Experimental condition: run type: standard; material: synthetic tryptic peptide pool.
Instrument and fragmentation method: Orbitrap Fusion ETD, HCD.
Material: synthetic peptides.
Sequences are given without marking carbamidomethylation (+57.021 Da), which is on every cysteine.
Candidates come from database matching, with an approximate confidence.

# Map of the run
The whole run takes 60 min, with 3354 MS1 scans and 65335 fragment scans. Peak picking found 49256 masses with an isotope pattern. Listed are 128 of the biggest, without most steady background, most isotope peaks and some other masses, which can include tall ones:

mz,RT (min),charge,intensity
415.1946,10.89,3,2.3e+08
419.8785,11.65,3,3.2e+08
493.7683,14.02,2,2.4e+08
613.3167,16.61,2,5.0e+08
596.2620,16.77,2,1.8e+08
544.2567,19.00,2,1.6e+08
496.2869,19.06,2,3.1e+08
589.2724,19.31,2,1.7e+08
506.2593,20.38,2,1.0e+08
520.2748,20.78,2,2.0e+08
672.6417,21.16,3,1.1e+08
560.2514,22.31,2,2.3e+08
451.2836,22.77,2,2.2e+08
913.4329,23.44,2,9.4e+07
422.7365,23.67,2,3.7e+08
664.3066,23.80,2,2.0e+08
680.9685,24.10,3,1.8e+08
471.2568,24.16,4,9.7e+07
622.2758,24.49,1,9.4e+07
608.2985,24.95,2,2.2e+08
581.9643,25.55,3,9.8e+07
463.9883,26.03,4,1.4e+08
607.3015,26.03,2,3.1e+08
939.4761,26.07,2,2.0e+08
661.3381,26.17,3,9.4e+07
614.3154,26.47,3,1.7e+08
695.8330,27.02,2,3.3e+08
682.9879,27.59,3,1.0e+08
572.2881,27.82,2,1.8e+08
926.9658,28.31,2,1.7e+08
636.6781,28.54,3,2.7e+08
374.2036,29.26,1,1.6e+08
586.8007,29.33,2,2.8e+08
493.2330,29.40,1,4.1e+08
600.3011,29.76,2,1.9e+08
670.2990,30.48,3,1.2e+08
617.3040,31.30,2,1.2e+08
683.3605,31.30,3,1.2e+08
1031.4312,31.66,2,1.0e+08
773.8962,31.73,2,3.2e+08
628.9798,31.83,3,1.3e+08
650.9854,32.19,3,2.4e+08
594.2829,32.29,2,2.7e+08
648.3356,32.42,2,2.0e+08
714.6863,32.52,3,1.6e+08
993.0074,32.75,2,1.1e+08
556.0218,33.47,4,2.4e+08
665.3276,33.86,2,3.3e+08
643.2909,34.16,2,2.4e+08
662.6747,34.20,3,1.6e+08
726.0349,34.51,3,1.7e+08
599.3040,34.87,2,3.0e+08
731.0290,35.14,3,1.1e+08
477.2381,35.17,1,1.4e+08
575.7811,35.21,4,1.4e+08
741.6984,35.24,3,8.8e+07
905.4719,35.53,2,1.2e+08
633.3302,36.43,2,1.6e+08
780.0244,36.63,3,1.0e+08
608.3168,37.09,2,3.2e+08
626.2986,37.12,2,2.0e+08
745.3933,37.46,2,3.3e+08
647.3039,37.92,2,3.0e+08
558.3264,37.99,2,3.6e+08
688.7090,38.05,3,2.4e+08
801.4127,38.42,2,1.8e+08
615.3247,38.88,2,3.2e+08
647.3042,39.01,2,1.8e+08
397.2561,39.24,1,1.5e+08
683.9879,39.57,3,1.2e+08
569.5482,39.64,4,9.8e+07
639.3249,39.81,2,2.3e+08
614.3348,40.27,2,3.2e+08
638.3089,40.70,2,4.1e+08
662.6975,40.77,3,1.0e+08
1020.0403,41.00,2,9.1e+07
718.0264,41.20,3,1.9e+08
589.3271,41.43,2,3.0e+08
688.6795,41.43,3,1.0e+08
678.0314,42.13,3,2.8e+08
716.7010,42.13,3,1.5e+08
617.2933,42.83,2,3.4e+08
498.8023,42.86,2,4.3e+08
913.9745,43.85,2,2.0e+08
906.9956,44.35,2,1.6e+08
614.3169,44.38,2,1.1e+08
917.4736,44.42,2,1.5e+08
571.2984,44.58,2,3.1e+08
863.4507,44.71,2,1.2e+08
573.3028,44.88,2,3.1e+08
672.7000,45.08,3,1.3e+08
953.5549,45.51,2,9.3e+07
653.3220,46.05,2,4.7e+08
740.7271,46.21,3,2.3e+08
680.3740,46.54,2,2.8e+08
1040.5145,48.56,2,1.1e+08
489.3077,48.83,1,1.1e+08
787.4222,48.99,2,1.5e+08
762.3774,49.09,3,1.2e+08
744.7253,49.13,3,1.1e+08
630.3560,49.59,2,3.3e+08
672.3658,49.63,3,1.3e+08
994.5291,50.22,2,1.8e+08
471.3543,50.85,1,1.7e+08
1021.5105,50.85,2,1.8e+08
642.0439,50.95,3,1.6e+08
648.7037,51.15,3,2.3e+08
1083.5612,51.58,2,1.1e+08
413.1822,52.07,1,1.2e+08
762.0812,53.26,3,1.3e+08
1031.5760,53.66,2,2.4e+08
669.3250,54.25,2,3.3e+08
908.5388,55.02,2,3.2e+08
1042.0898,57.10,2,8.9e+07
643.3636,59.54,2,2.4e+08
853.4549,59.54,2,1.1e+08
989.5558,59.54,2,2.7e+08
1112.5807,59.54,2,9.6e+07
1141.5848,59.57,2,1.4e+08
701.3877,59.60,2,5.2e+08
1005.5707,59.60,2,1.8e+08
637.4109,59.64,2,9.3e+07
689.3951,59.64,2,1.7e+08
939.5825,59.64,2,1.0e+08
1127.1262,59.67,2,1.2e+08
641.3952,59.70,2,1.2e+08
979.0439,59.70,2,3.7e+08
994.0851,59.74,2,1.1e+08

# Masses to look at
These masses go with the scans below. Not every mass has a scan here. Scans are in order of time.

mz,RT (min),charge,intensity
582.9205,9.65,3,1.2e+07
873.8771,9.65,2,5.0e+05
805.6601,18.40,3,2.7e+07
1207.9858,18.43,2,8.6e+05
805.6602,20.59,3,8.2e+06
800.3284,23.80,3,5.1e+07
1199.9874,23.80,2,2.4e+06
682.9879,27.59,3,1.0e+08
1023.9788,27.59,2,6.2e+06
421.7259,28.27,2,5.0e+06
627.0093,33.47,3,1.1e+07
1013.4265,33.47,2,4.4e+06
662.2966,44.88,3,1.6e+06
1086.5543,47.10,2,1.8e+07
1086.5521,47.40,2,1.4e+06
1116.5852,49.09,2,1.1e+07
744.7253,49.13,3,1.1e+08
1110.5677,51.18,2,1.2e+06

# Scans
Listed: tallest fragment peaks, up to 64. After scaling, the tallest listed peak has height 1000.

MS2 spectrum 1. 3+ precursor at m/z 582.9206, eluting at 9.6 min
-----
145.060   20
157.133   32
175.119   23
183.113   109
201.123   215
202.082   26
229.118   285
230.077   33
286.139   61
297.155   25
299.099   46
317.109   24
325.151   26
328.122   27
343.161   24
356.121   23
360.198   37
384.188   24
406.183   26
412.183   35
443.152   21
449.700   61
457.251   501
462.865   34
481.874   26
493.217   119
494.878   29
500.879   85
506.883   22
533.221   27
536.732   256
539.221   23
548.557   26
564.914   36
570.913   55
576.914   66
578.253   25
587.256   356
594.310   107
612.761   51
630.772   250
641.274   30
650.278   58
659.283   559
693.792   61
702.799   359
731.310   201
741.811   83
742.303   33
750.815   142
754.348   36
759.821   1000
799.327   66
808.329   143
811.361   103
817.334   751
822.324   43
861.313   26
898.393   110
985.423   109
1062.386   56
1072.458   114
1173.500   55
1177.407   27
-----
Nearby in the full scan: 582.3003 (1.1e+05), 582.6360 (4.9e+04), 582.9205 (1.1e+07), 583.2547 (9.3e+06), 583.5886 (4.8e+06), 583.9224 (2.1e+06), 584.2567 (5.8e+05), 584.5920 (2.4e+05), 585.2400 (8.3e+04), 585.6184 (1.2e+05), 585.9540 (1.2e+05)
Interpreted peaks: internal GS at 145.060; y1 at 175.119; a2 at 201.123; internal GGS at 202.082; b2 at 229.118; internal DGG at 230.077; b3 at 286.139; internal DGGS at 317.109; b4-H2O at 325.151; b4 at 343.161; y4 at 360.198; y8++ at 406.183; b5-H2O at 412.183; y9++ at 449.700; y5 at 457.251; y10++ at 493.217; y17+++ at 506.883; y11++ at 536.732; precursor-H2O+++ at 576.914; y12-H2O++ at 578.253; y12++ at 587.256; y6 at 594.310; y13++ at 630.772; y14-H2O++ at 650.278; y14++ at 659.283; y15-H2O++ at 693.792; y15++ at 702.799; y16++ at 731.310; b17-H2O++ at 742.303; y17-H2O++ at 750.815; y17++ at 759.821; y18-H2O++ at 808.329; y8 at 811.361; y18++ at 817.334; y9 at 898.393; y10 at 985.423; y11 at 1072.458; y12 at 1173.500
Assignment: LDGGSGSTSSSGCHPGGAR
Confidence: near certain

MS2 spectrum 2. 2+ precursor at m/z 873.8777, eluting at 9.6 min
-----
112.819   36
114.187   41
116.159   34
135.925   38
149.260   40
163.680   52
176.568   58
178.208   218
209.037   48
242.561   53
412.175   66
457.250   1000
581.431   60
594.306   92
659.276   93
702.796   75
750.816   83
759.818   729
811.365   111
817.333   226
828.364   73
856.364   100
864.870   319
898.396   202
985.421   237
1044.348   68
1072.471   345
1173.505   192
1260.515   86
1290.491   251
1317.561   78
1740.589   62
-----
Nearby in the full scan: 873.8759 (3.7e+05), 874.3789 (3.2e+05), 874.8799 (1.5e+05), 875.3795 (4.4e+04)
Same neutral mass as scan 1, in a different charge state and at about the same time. Shared peaks include scan 1's y9, y10, y11, y12, y14++, y15++, y17++ and y18++.
Interpreted peaks: b5-H2O at 412.175; y5 at 457.250; y6 at 594.306; y14++ at 659.276; y15++ at 702.796; y17-H2O++ at 750.816; y17++ at 759.818; y8 at 811.365; y18++ at 817.333; precursor-H2O++ at 864.870; y9 at 898.396; y10 at 985.421; y11 at 1072.471; y12 at 1173.505; y13 at 1260.515; b14 at 1290.491; y14 at 1317.561
Assignment: LDGGSGSTSSSGCHPGGAR
Confidence: near certain

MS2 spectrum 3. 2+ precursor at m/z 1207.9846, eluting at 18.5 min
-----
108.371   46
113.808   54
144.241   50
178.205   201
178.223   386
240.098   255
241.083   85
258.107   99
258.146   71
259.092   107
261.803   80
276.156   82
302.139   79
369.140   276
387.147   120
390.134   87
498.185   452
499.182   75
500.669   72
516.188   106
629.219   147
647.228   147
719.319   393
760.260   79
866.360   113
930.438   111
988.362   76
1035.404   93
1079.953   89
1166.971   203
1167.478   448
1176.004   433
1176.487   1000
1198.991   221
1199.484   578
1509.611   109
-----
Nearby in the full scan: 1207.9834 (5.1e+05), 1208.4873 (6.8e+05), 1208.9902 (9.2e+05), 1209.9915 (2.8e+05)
Interpreted peaks: b2-H2O at 240.098; b2-NH3 at 241.083; b2 at 258.107; y2-H2O at 258.146; internal EE at 259.092; y2 at 276.156; b3-H2O at 369.140; b3 at 387.147; internal EEM at 390.134; b4-H2O at 498.185; b4-H2O iso1 at 499.182; b4 at 516.188; b5-H2O at 629.219; b5 at 647.228; y6 at 719.319; b6-H2O at 760.260; y7 at 866.360; y8-CH4SO at 930.438; precursor-H2O++ at 1198.991; precursor-NH3++ at 1199.484; y12 at 1509.611
Assignment: EQEEMMQEQEEKM(ox)GEQEEK
Confidence: near certain

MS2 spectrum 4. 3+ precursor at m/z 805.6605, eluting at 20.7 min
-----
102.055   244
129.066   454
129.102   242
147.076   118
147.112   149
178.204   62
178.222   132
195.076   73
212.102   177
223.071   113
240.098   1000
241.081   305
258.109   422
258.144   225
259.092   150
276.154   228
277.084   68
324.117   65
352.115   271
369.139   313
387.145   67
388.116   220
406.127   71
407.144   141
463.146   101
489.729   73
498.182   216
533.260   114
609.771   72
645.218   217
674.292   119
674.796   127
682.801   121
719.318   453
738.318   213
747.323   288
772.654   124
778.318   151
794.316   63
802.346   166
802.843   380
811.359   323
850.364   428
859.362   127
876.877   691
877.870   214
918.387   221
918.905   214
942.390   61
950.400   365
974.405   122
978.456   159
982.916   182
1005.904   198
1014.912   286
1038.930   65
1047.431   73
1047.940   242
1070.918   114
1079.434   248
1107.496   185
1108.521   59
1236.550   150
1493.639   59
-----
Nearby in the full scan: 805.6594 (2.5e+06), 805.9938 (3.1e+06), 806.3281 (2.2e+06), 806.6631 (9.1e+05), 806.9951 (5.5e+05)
Same neutral mass as scan 3, in a different charge state, but 2 min later. A modification may sit on another residue here, which would move the fragments between the two sites. The peaks in common include scan 3's b2, b3, y2 and y6.
Interpreted peaks: a1 at 102.055; y1-H2O at 129.102; y1 at 147.112; b2-H2O at 240.098; b2-NH3 at 241.081; b2 at 258.109; y2-H2O at 258.144; internal EE at 259.092; y2 at 276.154; internal EM(ox) at 277.084; b3-H2O at 369.139; b3 at 387.145; internal EEM(ox)-H2O at 388.116; internal EEM(ox) at 406.127; internal M(ox)MQ at 407.144; y8++ at 489.729; b4-H2O at 498.182; y4 at 533.260; y10-H2O++ at 609.771; b5-H2O at 645.218; y11-NH3++ at 674.292; y11-NH3++ iso1 at 674.796; y11++ at 682.801; y6 at 719.318; y12-H2O++ at 738.318; y12++ at 747.323; y13-H2O++ at 802.346; y13-NH3++ at 802.843; y13++ at 811.359; y7 at 850.364; y14++ at 876.877; y15-CH4SO++ at 918.387; y15++ at 950.400; y8 at 978.456; y16-CH4SO++ at 982.916; b16++ at 1005.904; y16++ at 1014.912; y17-CH4SO++ at 1047.431; y17-NH3++ at 1070.918; y17++ at 1079.434; y9 at 1107.496; y10 at 1236.550; y12 at 1493.639
Assignment: EQEEM(ox)MQEQEEKMGEQEEK
Confidence: near certain

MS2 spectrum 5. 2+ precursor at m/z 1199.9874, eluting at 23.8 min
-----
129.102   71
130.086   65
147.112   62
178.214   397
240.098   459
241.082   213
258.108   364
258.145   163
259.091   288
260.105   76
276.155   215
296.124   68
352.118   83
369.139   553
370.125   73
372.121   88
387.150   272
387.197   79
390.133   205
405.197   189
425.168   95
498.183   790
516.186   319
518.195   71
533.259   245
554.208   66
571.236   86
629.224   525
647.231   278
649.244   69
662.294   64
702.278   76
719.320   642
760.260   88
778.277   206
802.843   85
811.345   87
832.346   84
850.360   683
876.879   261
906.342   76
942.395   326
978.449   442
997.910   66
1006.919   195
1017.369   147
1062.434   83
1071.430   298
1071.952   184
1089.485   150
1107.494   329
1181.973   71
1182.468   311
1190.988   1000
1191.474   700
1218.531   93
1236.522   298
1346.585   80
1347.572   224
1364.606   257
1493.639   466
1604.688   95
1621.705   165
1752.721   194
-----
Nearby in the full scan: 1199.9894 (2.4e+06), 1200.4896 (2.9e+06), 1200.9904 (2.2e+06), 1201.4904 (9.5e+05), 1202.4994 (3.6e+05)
Relative to scan 3, the neutral mass is about 15.99 Da lighter. Recurring here: that scan's b2, b3, b4, b5, y2 and y6. Moved by the same mass: that scan's y7 to 850.360, y12 to 1493.639.
Interpreted peaks: y1-H2O at 129.102; y1-NH3 at 130.086; y1 at 147.112; b2-H2O at 240.098; b2-NH3 at 241.082; b2 at 258.108; y2-H2O at 258.145; internal EE at 259.091; internal MQ at 260.105; y2 at 276.155; b3-H2O at 369.139; b3-NH3 at 370.125; internal EEM-H2O at 372.121; b3 at 387.150; y3-H2O at 387.197; internal EEM at 390.133; y3 at 405.197; b4-H2O at 498.183; b4 at 516.186; internal QEEM at 518.195; y4 at 533.259; b5-H2O at 629.224; b5 at 647.231; y5 at 662.294; y6-NH3 at 702.278; y6 at 719.320; b6-H2O at 760.260; b6 at 778.277; y13-NH3++ at 802.843; y13++ at 811.345; y7-H2O at 832.346; y7 at 850.360; y14++ at 876.879; b7 at 906.342; y15++ at 942.395; y8 at 978.449; b16++ at 997.910; y16++ at 1006.919; b8-H2O at 1017.369; b17++ at 1062.434; y17++ at 1071.430; y9-H2O at 1089.485; y9 at 1107.494; precursor-H2O++ at 1190.988; precursor-NH3++ at 1191.474; y10-H2O at 1218.531; y10 at 1236.522; y11-H2O at 1346.585; y11-NH3 at 1347.572; y11 at 1364.606; y12 at 1493.639; y13-NH3 at 1604.688; y13 at 1621.705; y14 at 1752.721
Assignment: EQEEMMQEQEEKMGEQEEK
Confidence: near certain

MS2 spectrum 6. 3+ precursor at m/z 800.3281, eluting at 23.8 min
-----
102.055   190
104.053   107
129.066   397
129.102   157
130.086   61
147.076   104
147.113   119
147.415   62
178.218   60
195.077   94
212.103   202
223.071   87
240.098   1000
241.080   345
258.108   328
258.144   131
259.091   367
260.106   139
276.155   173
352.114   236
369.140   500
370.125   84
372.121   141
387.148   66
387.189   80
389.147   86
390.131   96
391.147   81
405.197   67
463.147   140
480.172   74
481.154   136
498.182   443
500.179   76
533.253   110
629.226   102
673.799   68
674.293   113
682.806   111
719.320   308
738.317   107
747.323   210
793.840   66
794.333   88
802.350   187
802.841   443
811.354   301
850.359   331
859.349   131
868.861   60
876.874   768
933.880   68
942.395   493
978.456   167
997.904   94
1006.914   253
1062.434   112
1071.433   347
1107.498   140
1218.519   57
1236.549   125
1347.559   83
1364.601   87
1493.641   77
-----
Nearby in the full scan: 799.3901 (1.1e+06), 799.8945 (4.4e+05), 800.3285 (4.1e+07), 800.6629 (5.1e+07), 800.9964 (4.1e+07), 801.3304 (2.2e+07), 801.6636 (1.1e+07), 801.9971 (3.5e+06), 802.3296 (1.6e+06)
Same neutral mass as scan 5, in a different charge state and at about the same time. Shared peaks include scan 5's y10, y11, y12, y13++, y14++, y15++, y16++ and y17++.
Interpreted peaks: a1 at 102.055; immonium M at 104.053; y1-H2O at 129.102; y1-NH3 at 130.086; y1 at 147.113; b2-H2O at 240.098; b2-NH3 at 241.080; b2 at 258.108; y2-H2O at 258.144; internal EE at 259.091; internal MQ at 260.106; y2 at 276.155; b3-H2O at 369.140; b3-NH3 at 370.125; internal EEM-H2O at 372.121; b3 at 387.148; y3-H2O at 387.189; internal MQE at 389.147; internal EEM at 390.131; internal MMQ at 391.147; y3 at 405.197; b4-H2O at 498.182; y4 at 533.253; b5-H2O at 629.226; y11-H2O++ at 673.799; y11-NH3++ at 674.293; y11++ at 682.806; y6 at 719.320; y12-H2O++ at 738.317; y12++ at 747.323; y13-H2O++ at 802.350; y13-NH3++ at 802.841; y13++ at 811.354; y7 at 850.359; y14++ at 876.874; y15++ at 942.395; y8 at 978.456; y16++ at 1006.914; y17++ at 1071.433; y9 at 1107.498; y10-H2O at 1218.519; y10 at 1236.549; y11-NH3 at 1347.559; y11 at 1364.601; y12 at 1493.641
Assignment: EQEEMMQEQEEKMGEQEEK
Confidence: near certain

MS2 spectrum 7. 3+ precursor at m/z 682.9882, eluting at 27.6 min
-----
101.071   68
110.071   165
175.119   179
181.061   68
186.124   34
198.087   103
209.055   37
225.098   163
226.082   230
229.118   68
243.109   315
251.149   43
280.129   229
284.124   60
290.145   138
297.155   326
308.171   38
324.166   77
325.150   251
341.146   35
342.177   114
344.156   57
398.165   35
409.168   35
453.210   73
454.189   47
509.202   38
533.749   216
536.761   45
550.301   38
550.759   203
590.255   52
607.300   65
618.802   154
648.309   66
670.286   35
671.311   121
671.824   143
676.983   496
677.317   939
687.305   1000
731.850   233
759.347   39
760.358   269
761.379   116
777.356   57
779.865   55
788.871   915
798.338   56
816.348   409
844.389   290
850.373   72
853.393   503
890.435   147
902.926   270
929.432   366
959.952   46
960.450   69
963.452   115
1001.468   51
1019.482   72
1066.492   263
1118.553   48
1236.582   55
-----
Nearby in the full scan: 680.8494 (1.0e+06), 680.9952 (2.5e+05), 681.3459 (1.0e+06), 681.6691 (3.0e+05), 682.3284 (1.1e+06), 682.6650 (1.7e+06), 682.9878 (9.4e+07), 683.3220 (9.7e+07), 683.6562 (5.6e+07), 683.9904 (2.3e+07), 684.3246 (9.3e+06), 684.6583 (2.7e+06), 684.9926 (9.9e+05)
Interpreted peaks: a1 at 101.071; immonium H at 110.071; y1 at 175.119; b2-H2O at 225.098; b2-NH3 at 226.082; internal VE at 229.118; b2 at 243.109; internal LH at 251.149; internal GPE at 284.124; y2 at 290.145; internal GLH at 308.171; b3-H2O at 324.166; b3-NH3 at 325.150; internal EGGP at 341.146; b3 at 342.177; y6++ at 344.156; internal EPGN at 398.165; b4-H2O at 453.210; b4-NH3 at 454.189; y9++ at 533.749; b11-H2O++ at 550.759; y5 at 590.255; b12-H2O++ at 607.300; y11++ at 618.802; y6-NH3 at 670.286; b13-H2O++ at 671.824; precursor-H2O+++ at 676.983; precursor-NH3+++ at 677.317; y6 at 687.305; y13++ at 731.850; y14++ at 760.358; y15-H2O++ at 779.865; y15++ at 788.871; y7-H2O at 798.338; y7 at 816.348; y16-H2O++ at 844.389; b9-H2O at 850.373; y16++ at 853.393; y17++ at 902.926; y8 at 929.432; y18++ at 959.952; y18++ iso1 at 960.450; b10-H2O at 963.452; y9 at 1066.492
Assignment: QNVEGGPEGLHLEPGNEDR
Confidence: near certain

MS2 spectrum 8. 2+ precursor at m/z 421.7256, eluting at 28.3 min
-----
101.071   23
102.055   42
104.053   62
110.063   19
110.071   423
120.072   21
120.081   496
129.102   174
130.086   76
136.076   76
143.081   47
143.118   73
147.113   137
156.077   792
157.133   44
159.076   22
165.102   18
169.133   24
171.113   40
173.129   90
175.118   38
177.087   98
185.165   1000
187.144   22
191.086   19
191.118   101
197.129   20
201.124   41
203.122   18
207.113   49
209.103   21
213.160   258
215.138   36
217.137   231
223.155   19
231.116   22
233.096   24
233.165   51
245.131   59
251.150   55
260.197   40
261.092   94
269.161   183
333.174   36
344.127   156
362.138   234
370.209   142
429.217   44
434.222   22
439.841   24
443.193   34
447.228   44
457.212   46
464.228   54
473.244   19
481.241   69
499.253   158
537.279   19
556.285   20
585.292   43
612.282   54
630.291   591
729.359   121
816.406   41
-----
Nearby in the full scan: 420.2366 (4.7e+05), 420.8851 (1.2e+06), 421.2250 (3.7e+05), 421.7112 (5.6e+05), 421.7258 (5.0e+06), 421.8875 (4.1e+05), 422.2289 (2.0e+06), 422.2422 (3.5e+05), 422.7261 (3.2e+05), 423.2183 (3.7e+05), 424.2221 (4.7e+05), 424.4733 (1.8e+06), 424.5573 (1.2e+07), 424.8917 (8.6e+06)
Interpreted peaks: immonium E at 102.055; immonium M at 104.053; immonium H at 110.071; y1 at 156.077; a2 at 185.165; internal TI-CO at 187.144; internal TI-H2O at 197.129; internal VM-CO at 203.122; b2 at 213.160; internal TI at 215.138; internal VM at 231.116; internal ME-CO at 233.096; y2-H2O at 251.150; internal ME at 261.092; y2 at 269.161; internal MET-H2O at 344.127; internal MET at 362.138; y3 at 370.209; b4 at 473.244; y4-H2O at 481.241; y4 at 499.253; b5-H2O at 556.285; y5-H2O at 612.282; y5 at 630.291; y6 at 729.359
Assignment: LVMETIH
Confidence: near certain

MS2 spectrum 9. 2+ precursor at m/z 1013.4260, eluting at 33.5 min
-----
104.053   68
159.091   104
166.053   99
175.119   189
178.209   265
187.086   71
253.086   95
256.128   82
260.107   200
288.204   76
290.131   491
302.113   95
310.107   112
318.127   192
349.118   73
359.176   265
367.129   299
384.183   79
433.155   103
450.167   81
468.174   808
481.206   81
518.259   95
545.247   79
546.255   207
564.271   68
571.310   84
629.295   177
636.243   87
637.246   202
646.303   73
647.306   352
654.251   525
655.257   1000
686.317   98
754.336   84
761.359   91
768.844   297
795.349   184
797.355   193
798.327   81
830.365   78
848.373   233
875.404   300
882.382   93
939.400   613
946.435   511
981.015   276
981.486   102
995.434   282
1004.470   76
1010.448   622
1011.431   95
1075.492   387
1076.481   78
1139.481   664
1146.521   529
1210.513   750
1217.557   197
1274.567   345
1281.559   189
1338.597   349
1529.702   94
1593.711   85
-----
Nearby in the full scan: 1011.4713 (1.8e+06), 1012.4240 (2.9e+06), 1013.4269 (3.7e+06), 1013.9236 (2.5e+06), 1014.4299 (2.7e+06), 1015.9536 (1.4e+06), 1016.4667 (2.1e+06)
Interpreted peaks: immonium M at 104.053; immonium W at 159.091; y1 at 175.119; internal GPT at 256.128; y2 at 288.204; a2 at 290.131; b2 at 318.127; b3 at 433.155; y15++ at 768.844; y6 at 795.349; y16++ at 797.355; b8-H2O at 798.327; y8-CH4SO at 875.404; y7 at 882.382; y8 at 939.400; y9-CH4SO at 946.435; y9 at 1010.448; y10-CH4SO at 1075.492; y10-CH4SO iso1 at 1076.481; y10 at 1139.481; y11-CH4SO at 1146.521; y11 at 1210.513; y12-CH4SO at 1217.557; y13-CH4SO at 1274.567; y12 at 1281.559; y13 at 1338.597; y16-CH4SO at 1529.702; y16 at 1593.711
Assignment: MWDGPTGAAEAGSCAEM(ox)LR
Confidence: near certain

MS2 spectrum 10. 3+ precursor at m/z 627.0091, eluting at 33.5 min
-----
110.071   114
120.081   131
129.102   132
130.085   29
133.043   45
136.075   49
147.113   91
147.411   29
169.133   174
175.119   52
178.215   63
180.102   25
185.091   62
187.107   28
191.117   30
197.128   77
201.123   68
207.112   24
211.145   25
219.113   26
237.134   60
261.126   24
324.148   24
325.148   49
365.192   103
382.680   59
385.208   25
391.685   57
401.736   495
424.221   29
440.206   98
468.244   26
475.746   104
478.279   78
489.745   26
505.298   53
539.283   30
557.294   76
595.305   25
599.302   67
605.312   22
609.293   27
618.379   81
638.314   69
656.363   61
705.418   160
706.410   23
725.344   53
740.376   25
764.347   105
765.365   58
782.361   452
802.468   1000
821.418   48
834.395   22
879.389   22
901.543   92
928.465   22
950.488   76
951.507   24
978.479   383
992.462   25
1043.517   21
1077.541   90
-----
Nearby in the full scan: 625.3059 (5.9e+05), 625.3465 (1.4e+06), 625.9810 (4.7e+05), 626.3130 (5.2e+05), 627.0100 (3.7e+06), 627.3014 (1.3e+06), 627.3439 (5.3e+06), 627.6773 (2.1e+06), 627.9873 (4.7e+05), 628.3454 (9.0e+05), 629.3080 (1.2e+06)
Interpreted peaks: immonium H at 110.071; y1-H2O at 129.102; y1-NH3 at 130.085; immonium C(cam) at 133.043; y1 at 147.113; internal PV-CO at 169.133; internal PS at 185.091; internal PV at 197.128; y4-NH3++ at 201.123; b2 at 237.134; b3 at 365.192; b7-H2O++ at 382.680; internal PSLS at 385.208; b7++ at 391.685; y8++ at 401.736; b8++ at 440.206; b4 at 478.279; b9++ at 489.745; y5 at 505.298; b10++ at 539.283; internal PSLSTA at 557.294; y6 at 618.379; b5 at 638.314; y7 at 705.418; y7 iso1 at 706.410; b6 at 725.344; b7-H2O at 764.347; b7 at 782.361; y8 at 802.468; y9 at 901.543; a9 at 950.488; a9 iso1 at 951.507; b9 at 978.479; b10 at 1077.541
Assignment: VHQICSGPVVPSLSTAVK
Confidence: near certain

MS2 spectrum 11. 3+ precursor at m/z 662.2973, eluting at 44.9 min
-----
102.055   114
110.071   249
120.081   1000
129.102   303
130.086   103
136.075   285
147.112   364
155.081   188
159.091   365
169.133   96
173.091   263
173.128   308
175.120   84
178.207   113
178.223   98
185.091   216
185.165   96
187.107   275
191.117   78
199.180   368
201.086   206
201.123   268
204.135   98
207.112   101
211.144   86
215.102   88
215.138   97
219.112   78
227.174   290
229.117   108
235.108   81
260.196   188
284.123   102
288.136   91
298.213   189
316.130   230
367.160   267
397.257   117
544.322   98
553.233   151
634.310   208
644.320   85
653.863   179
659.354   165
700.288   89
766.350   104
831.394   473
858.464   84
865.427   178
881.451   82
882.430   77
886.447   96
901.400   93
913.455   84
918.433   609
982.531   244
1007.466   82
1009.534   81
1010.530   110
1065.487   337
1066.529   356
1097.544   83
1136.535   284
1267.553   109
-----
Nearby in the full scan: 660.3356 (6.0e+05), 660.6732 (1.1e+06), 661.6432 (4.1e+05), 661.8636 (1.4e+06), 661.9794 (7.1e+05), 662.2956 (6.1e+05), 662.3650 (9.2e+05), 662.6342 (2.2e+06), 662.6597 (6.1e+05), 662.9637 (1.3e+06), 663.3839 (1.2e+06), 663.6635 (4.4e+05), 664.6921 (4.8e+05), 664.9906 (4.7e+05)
Interpreted peaks: a1 at 102.055; immonium H at 110.071; immonium F at 120.081; y1-H2O at 129.102; y1-NH3 at 130.086; y1 at 147.112; immonium W at 159.091; a2 at 173.091; internal AF-CO at 191.117; b2 at 201.086; internal FS-CO at 207.112; internal AF at 219.112; internal FS at 235.108; y2 at 260.196; b3-H2O at 284.123; internal TW at 288.136; internal WE at 316.130; y3 at 397.257; y4 at 544.322; y5 at 659.354; b6-H2O at 700.288; y7 at 831.394; y8-NH3 at 901.400; y8 at 918.433; y9 at 1065.487; y10 at 1136.535; y11 at 1267.553
Assignment: EATTWEMAFSGDDFHIK
Confidence: near certain

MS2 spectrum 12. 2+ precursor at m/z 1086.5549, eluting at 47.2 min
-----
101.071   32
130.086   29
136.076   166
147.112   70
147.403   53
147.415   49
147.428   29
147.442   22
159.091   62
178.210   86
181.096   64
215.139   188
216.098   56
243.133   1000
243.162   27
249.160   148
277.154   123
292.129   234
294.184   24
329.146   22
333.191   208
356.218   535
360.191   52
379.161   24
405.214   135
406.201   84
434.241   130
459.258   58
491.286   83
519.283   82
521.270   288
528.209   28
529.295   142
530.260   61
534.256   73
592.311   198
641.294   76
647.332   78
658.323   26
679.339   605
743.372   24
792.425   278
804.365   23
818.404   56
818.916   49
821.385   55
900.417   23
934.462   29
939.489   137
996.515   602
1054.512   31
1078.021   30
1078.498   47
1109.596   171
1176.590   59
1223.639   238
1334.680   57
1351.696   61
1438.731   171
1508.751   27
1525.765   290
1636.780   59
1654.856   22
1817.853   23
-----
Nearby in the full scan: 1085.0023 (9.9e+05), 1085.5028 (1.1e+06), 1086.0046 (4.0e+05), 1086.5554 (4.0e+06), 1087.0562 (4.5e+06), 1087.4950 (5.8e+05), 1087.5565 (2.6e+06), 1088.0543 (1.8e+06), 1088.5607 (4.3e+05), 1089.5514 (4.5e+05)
Interpreted peaks: immonium Q at 101.071; y1-NH3 at 130.086; immonium Y at 136.076; y1 at 147.112; immonium W at 159.091; a2 at 215.139; internal QS at 216.098; b2 at 243.133; internal LY-CO at 249.160; internal LY at 277.154; internal YQ at 292.129; y2 at 333.191; b3 at 356.218; internal YQS at 379.161; internal LYQ at 405.214; internal ELY at 406.201; y3 at 434.241; a4 at 491.286; b4 at 519.283; y4 at 521.270; internal ELYQ at 534.256; y5 at 592.311; b5 at 647.332; y6 at 679.339; y7 at 792.425; y15-H2O++ at 818.404; y15-H2O++ iso1 at 818.916; y8 at 939.489; y9 at 996.515; y10 at 1109.596; b10 at 1176.590; y11 at 1223.639; y12-NH3 at 1334.680; y12 at 1351.696; y13 at 1438.731; y14-NH3 at 1508.751; y14 at 1525.765; y15-NH3 at 1636.780
Assignment: IELYQSSQNLGFISASTWK
Confidence: near certain

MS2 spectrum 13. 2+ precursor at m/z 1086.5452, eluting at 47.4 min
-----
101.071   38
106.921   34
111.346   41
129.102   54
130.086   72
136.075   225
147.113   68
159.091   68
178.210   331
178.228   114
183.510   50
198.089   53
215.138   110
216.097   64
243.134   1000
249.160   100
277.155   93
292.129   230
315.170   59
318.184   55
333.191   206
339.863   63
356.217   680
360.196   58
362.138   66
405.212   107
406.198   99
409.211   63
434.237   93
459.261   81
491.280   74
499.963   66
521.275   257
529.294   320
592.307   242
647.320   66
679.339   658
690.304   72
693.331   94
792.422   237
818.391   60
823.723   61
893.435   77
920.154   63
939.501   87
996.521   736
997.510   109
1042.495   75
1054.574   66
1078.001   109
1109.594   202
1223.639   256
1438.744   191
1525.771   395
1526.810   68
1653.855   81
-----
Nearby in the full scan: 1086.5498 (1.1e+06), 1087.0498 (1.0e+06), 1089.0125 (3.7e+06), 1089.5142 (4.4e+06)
Same precursor as scan 12 and at about the same time. Shared peaks include that scan's y6, y7, y8, y9, y10, y11, y13 and y14.
Interpreted peaks: immonium Q at 101.071; y1-H2O at 129.102; y1-NH3 at 130.086; immonium Y at 136.075; y1 at 147.113; immonium W at 159.091; internal QS-H2O at 198.089; a2 at 215.138; internal QS at 216.097; b2 at 243.134; internal LY-CO at 249.160; internal LY at 277.155; internal YQ at 292.129; internal LGF at 318.184; y2 at 333.191; b3 at 356.217; internal LYQ at 405.212; internal ELY at 406.198; y3 at 434.237; y4 at 521.275; y5 at 592.307; y6 at 679.339; y7 at 792.422; y15-H2O++ at 818.391; y8 at 939.501; y9 at 996.521; y9 iso1 at 997.510; y10 at 1109.594; y11 at 1223.639; y13 at 1438.744; y14 at 1525.771; y15 at 1653.855
Assignment: IELYQSSQNLGFISASTWK
Confidence: very likely

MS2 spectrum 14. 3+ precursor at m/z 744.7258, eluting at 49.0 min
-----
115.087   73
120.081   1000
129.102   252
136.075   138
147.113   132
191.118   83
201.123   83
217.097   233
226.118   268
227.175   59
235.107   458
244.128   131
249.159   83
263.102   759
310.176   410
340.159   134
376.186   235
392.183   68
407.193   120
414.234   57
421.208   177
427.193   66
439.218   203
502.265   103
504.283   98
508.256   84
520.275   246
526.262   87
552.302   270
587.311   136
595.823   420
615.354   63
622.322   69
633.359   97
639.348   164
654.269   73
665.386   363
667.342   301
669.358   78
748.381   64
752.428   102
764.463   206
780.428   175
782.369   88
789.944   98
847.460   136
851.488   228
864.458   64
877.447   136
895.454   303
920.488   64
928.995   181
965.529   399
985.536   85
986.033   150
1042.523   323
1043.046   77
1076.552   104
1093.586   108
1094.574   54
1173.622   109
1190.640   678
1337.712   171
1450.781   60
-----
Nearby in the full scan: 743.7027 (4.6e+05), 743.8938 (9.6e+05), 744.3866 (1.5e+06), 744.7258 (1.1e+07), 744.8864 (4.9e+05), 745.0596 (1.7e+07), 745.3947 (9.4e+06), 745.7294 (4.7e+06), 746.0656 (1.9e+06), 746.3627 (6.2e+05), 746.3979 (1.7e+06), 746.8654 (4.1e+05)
Interpreted peaks: immonium F at 120.081; y1-H2O at 129.102; immonium Y at 136.075; y1 at 147.113; internal PQ at 226.118; internal II at 227.175; a2 at 235.107; internal DK at 244.128; b2 at 263.102; y2 at 310.176; internal PQN at 340.159; b3 at 376.186; internal DIY at 392.183; internal YDK at 407.193; internal NSVI at 414.234; y3-H2O at 421.208; internal PQNS at 427.193; y3 at 439.218; internal DKLF at 504.283; internal IYDK at 520.275; internal PQNSV at 526.262; y4 at 552.302; y10-NH3++ at 587.311; y10++ at 595.823; internal PQNSVI at 639.348; y5 at 665.386; y11++ at 669.358; b6 at 782.369; y13++ at 789.944; y14++ at 847.460; y7 at 851.488; b7-H2O at 877.447; b7 at 895.454; y15++ at 928.995; y8 at 965.529; y16++ at 985.536; y16++ iso1 at 986.033; b8 at 1042.523; y17++ at 1043.046; y9-NH3 at 1076.552; y9 at 1093.586; y9 iso1 at 1094.574; y10-NH3 at 1173.622; y10 at 1190.640; y11 at 1337.712; y12 at 1450.781
Assignment: FDIYDKLFPQNSVIIEYK
Confidence: near certain

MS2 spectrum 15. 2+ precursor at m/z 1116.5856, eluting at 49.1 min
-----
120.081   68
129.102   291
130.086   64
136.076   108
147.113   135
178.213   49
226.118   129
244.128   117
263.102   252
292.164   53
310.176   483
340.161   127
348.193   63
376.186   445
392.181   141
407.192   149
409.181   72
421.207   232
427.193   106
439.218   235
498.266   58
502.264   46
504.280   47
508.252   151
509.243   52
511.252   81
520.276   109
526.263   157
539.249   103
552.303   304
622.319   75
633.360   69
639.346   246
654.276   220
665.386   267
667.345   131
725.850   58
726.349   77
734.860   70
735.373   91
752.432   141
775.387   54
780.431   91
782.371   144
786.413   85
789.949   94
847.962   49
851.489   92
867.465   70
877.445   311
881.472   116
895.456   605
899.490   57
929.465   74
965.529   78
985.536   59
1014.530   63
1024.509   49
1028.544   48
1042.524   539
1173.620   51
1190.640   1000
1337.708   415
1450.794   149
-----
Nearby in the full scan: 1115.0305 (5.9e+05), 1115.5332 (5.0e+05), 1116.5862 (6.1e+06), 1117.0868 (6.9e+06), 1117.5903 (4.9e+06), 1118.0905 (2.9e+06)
The same neutral mass as scan 14, in a different charge state and at about the same time. Recurring here: that scan's y5, y7, y8, y10, y11, y12, y13++ and y16++.
Interpreted peaks: immonium F at 120.081; y1-H2O at 129.102; y1-NH3 at 130.086; immonium Y at 136.076; y1 at 147.113; internal PQ at 226.118; internal DK at 244.128; b2 at 263.102; y2-H2O at 292.164; y2 at 310.176; internal PQN at 340.161; a3 at 348.193; b3 at 376.186; internal DIY at 392.181; internal YDK at 407.192; y3-H2O at 421.207; internal PQNS at 427.193; y3 at 439.218; internal DKLF at 504.280; a4 at 511.252; internal IYDK at 520.276; internal PQNSV at 526.263; b4 at 539.249; y4 at 552.303; internal PQNSVI at 639.346; b5 at 654.276; y5 at 665.386; b12-H2O++ at 725.850; b12-NH3++ at 726.349; b12++ at 734.860; b12++ iso1 at 735.373; b13-H2O++ at 775.387; b6 at 782.371; y13++ at 789.949; y7 at 851.489; a7 at 867.465; b7-H2O at 877.445; b7 at 895.456; y8 at 965.529; y16++ at 985.536; a8 at 1014.530; b8-H2O at 1024.509; b8 at 1042.524; y10-NH3 at 1173.620; y10 at 1190.640; y11 at 1337.708; y12 at 1450.794
Assignment: FDIYDKLFPQNSVIIEYK
Confidence: near certain

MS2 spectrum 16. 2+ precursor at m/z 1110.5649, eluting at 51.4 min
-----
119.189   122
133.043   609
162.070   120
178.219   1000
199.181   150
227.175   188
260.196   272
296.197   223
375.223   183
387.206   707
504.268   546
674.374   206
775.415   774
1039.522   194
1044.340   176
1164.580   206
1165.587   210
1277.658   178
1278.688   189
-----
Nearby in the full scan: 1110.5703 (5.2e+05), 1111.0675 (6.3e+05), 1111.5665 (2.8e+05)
Interpreted peaks: immonium C(cam) at 133.043; a2 at 199.181; b2 at 227.175; y2 at 260.196; y3 at 375.223; b3 at 387.206; y4 at 504.268; y6 at 674.374; y7 at 775.415; b9-NH3 at 1039.522; y10 at 1164.580; y10 iso1 at 1165.587; y11 at 1277.658
Assignment: ILCLSNNQIEM(ox)ITGLEDLK
Confidence: near certain

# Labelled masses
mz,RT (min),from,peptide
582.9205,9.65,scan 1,LDGGSGSTSSSGCHPGGAR
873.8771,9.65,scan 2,LDGGSGSTSSSGCHPGGAR
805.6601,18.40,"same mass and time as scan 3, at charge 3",EQEEMMQEQEEKM(ox)GEQEEK
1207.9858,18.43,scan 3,EQEEMMQEQEEKM(ox)GEQEEK
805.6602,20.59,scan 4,EQEEM(ox)MQEQEEKMGEQEEK
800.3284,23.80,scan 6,EQEEMMQEQEEKMGEQEEK
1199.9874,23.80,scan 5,EQEEMMQEQEEKMGEQEEK
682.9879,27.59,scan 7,QNVEGGPEGLHLEPGNEDR
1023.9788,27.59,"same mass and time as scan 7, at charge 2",QNVEGGPEGLHLEPGNEDR
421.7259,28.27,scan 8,LVMETIH
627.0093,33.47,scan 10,VHQICSGPVVPSLSTAVK
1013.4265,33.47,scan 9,MWDGPTGAAEAGSCAEM(ox)LR
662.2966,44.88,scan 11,EATTWEMAFSGDDFHIK
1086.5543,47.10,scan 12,IELYQSSQNLGFISASTWK
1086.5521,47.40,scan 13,IELYQSSQNLGFISASTWK
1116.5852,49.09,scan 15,FDIYDKLFPQNSVIIEYK
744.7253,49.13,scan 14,FDIYDKLFPQNSVIIEYK
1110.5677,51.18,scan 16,ILCLSNNQIEM(ox)ITGLEDLK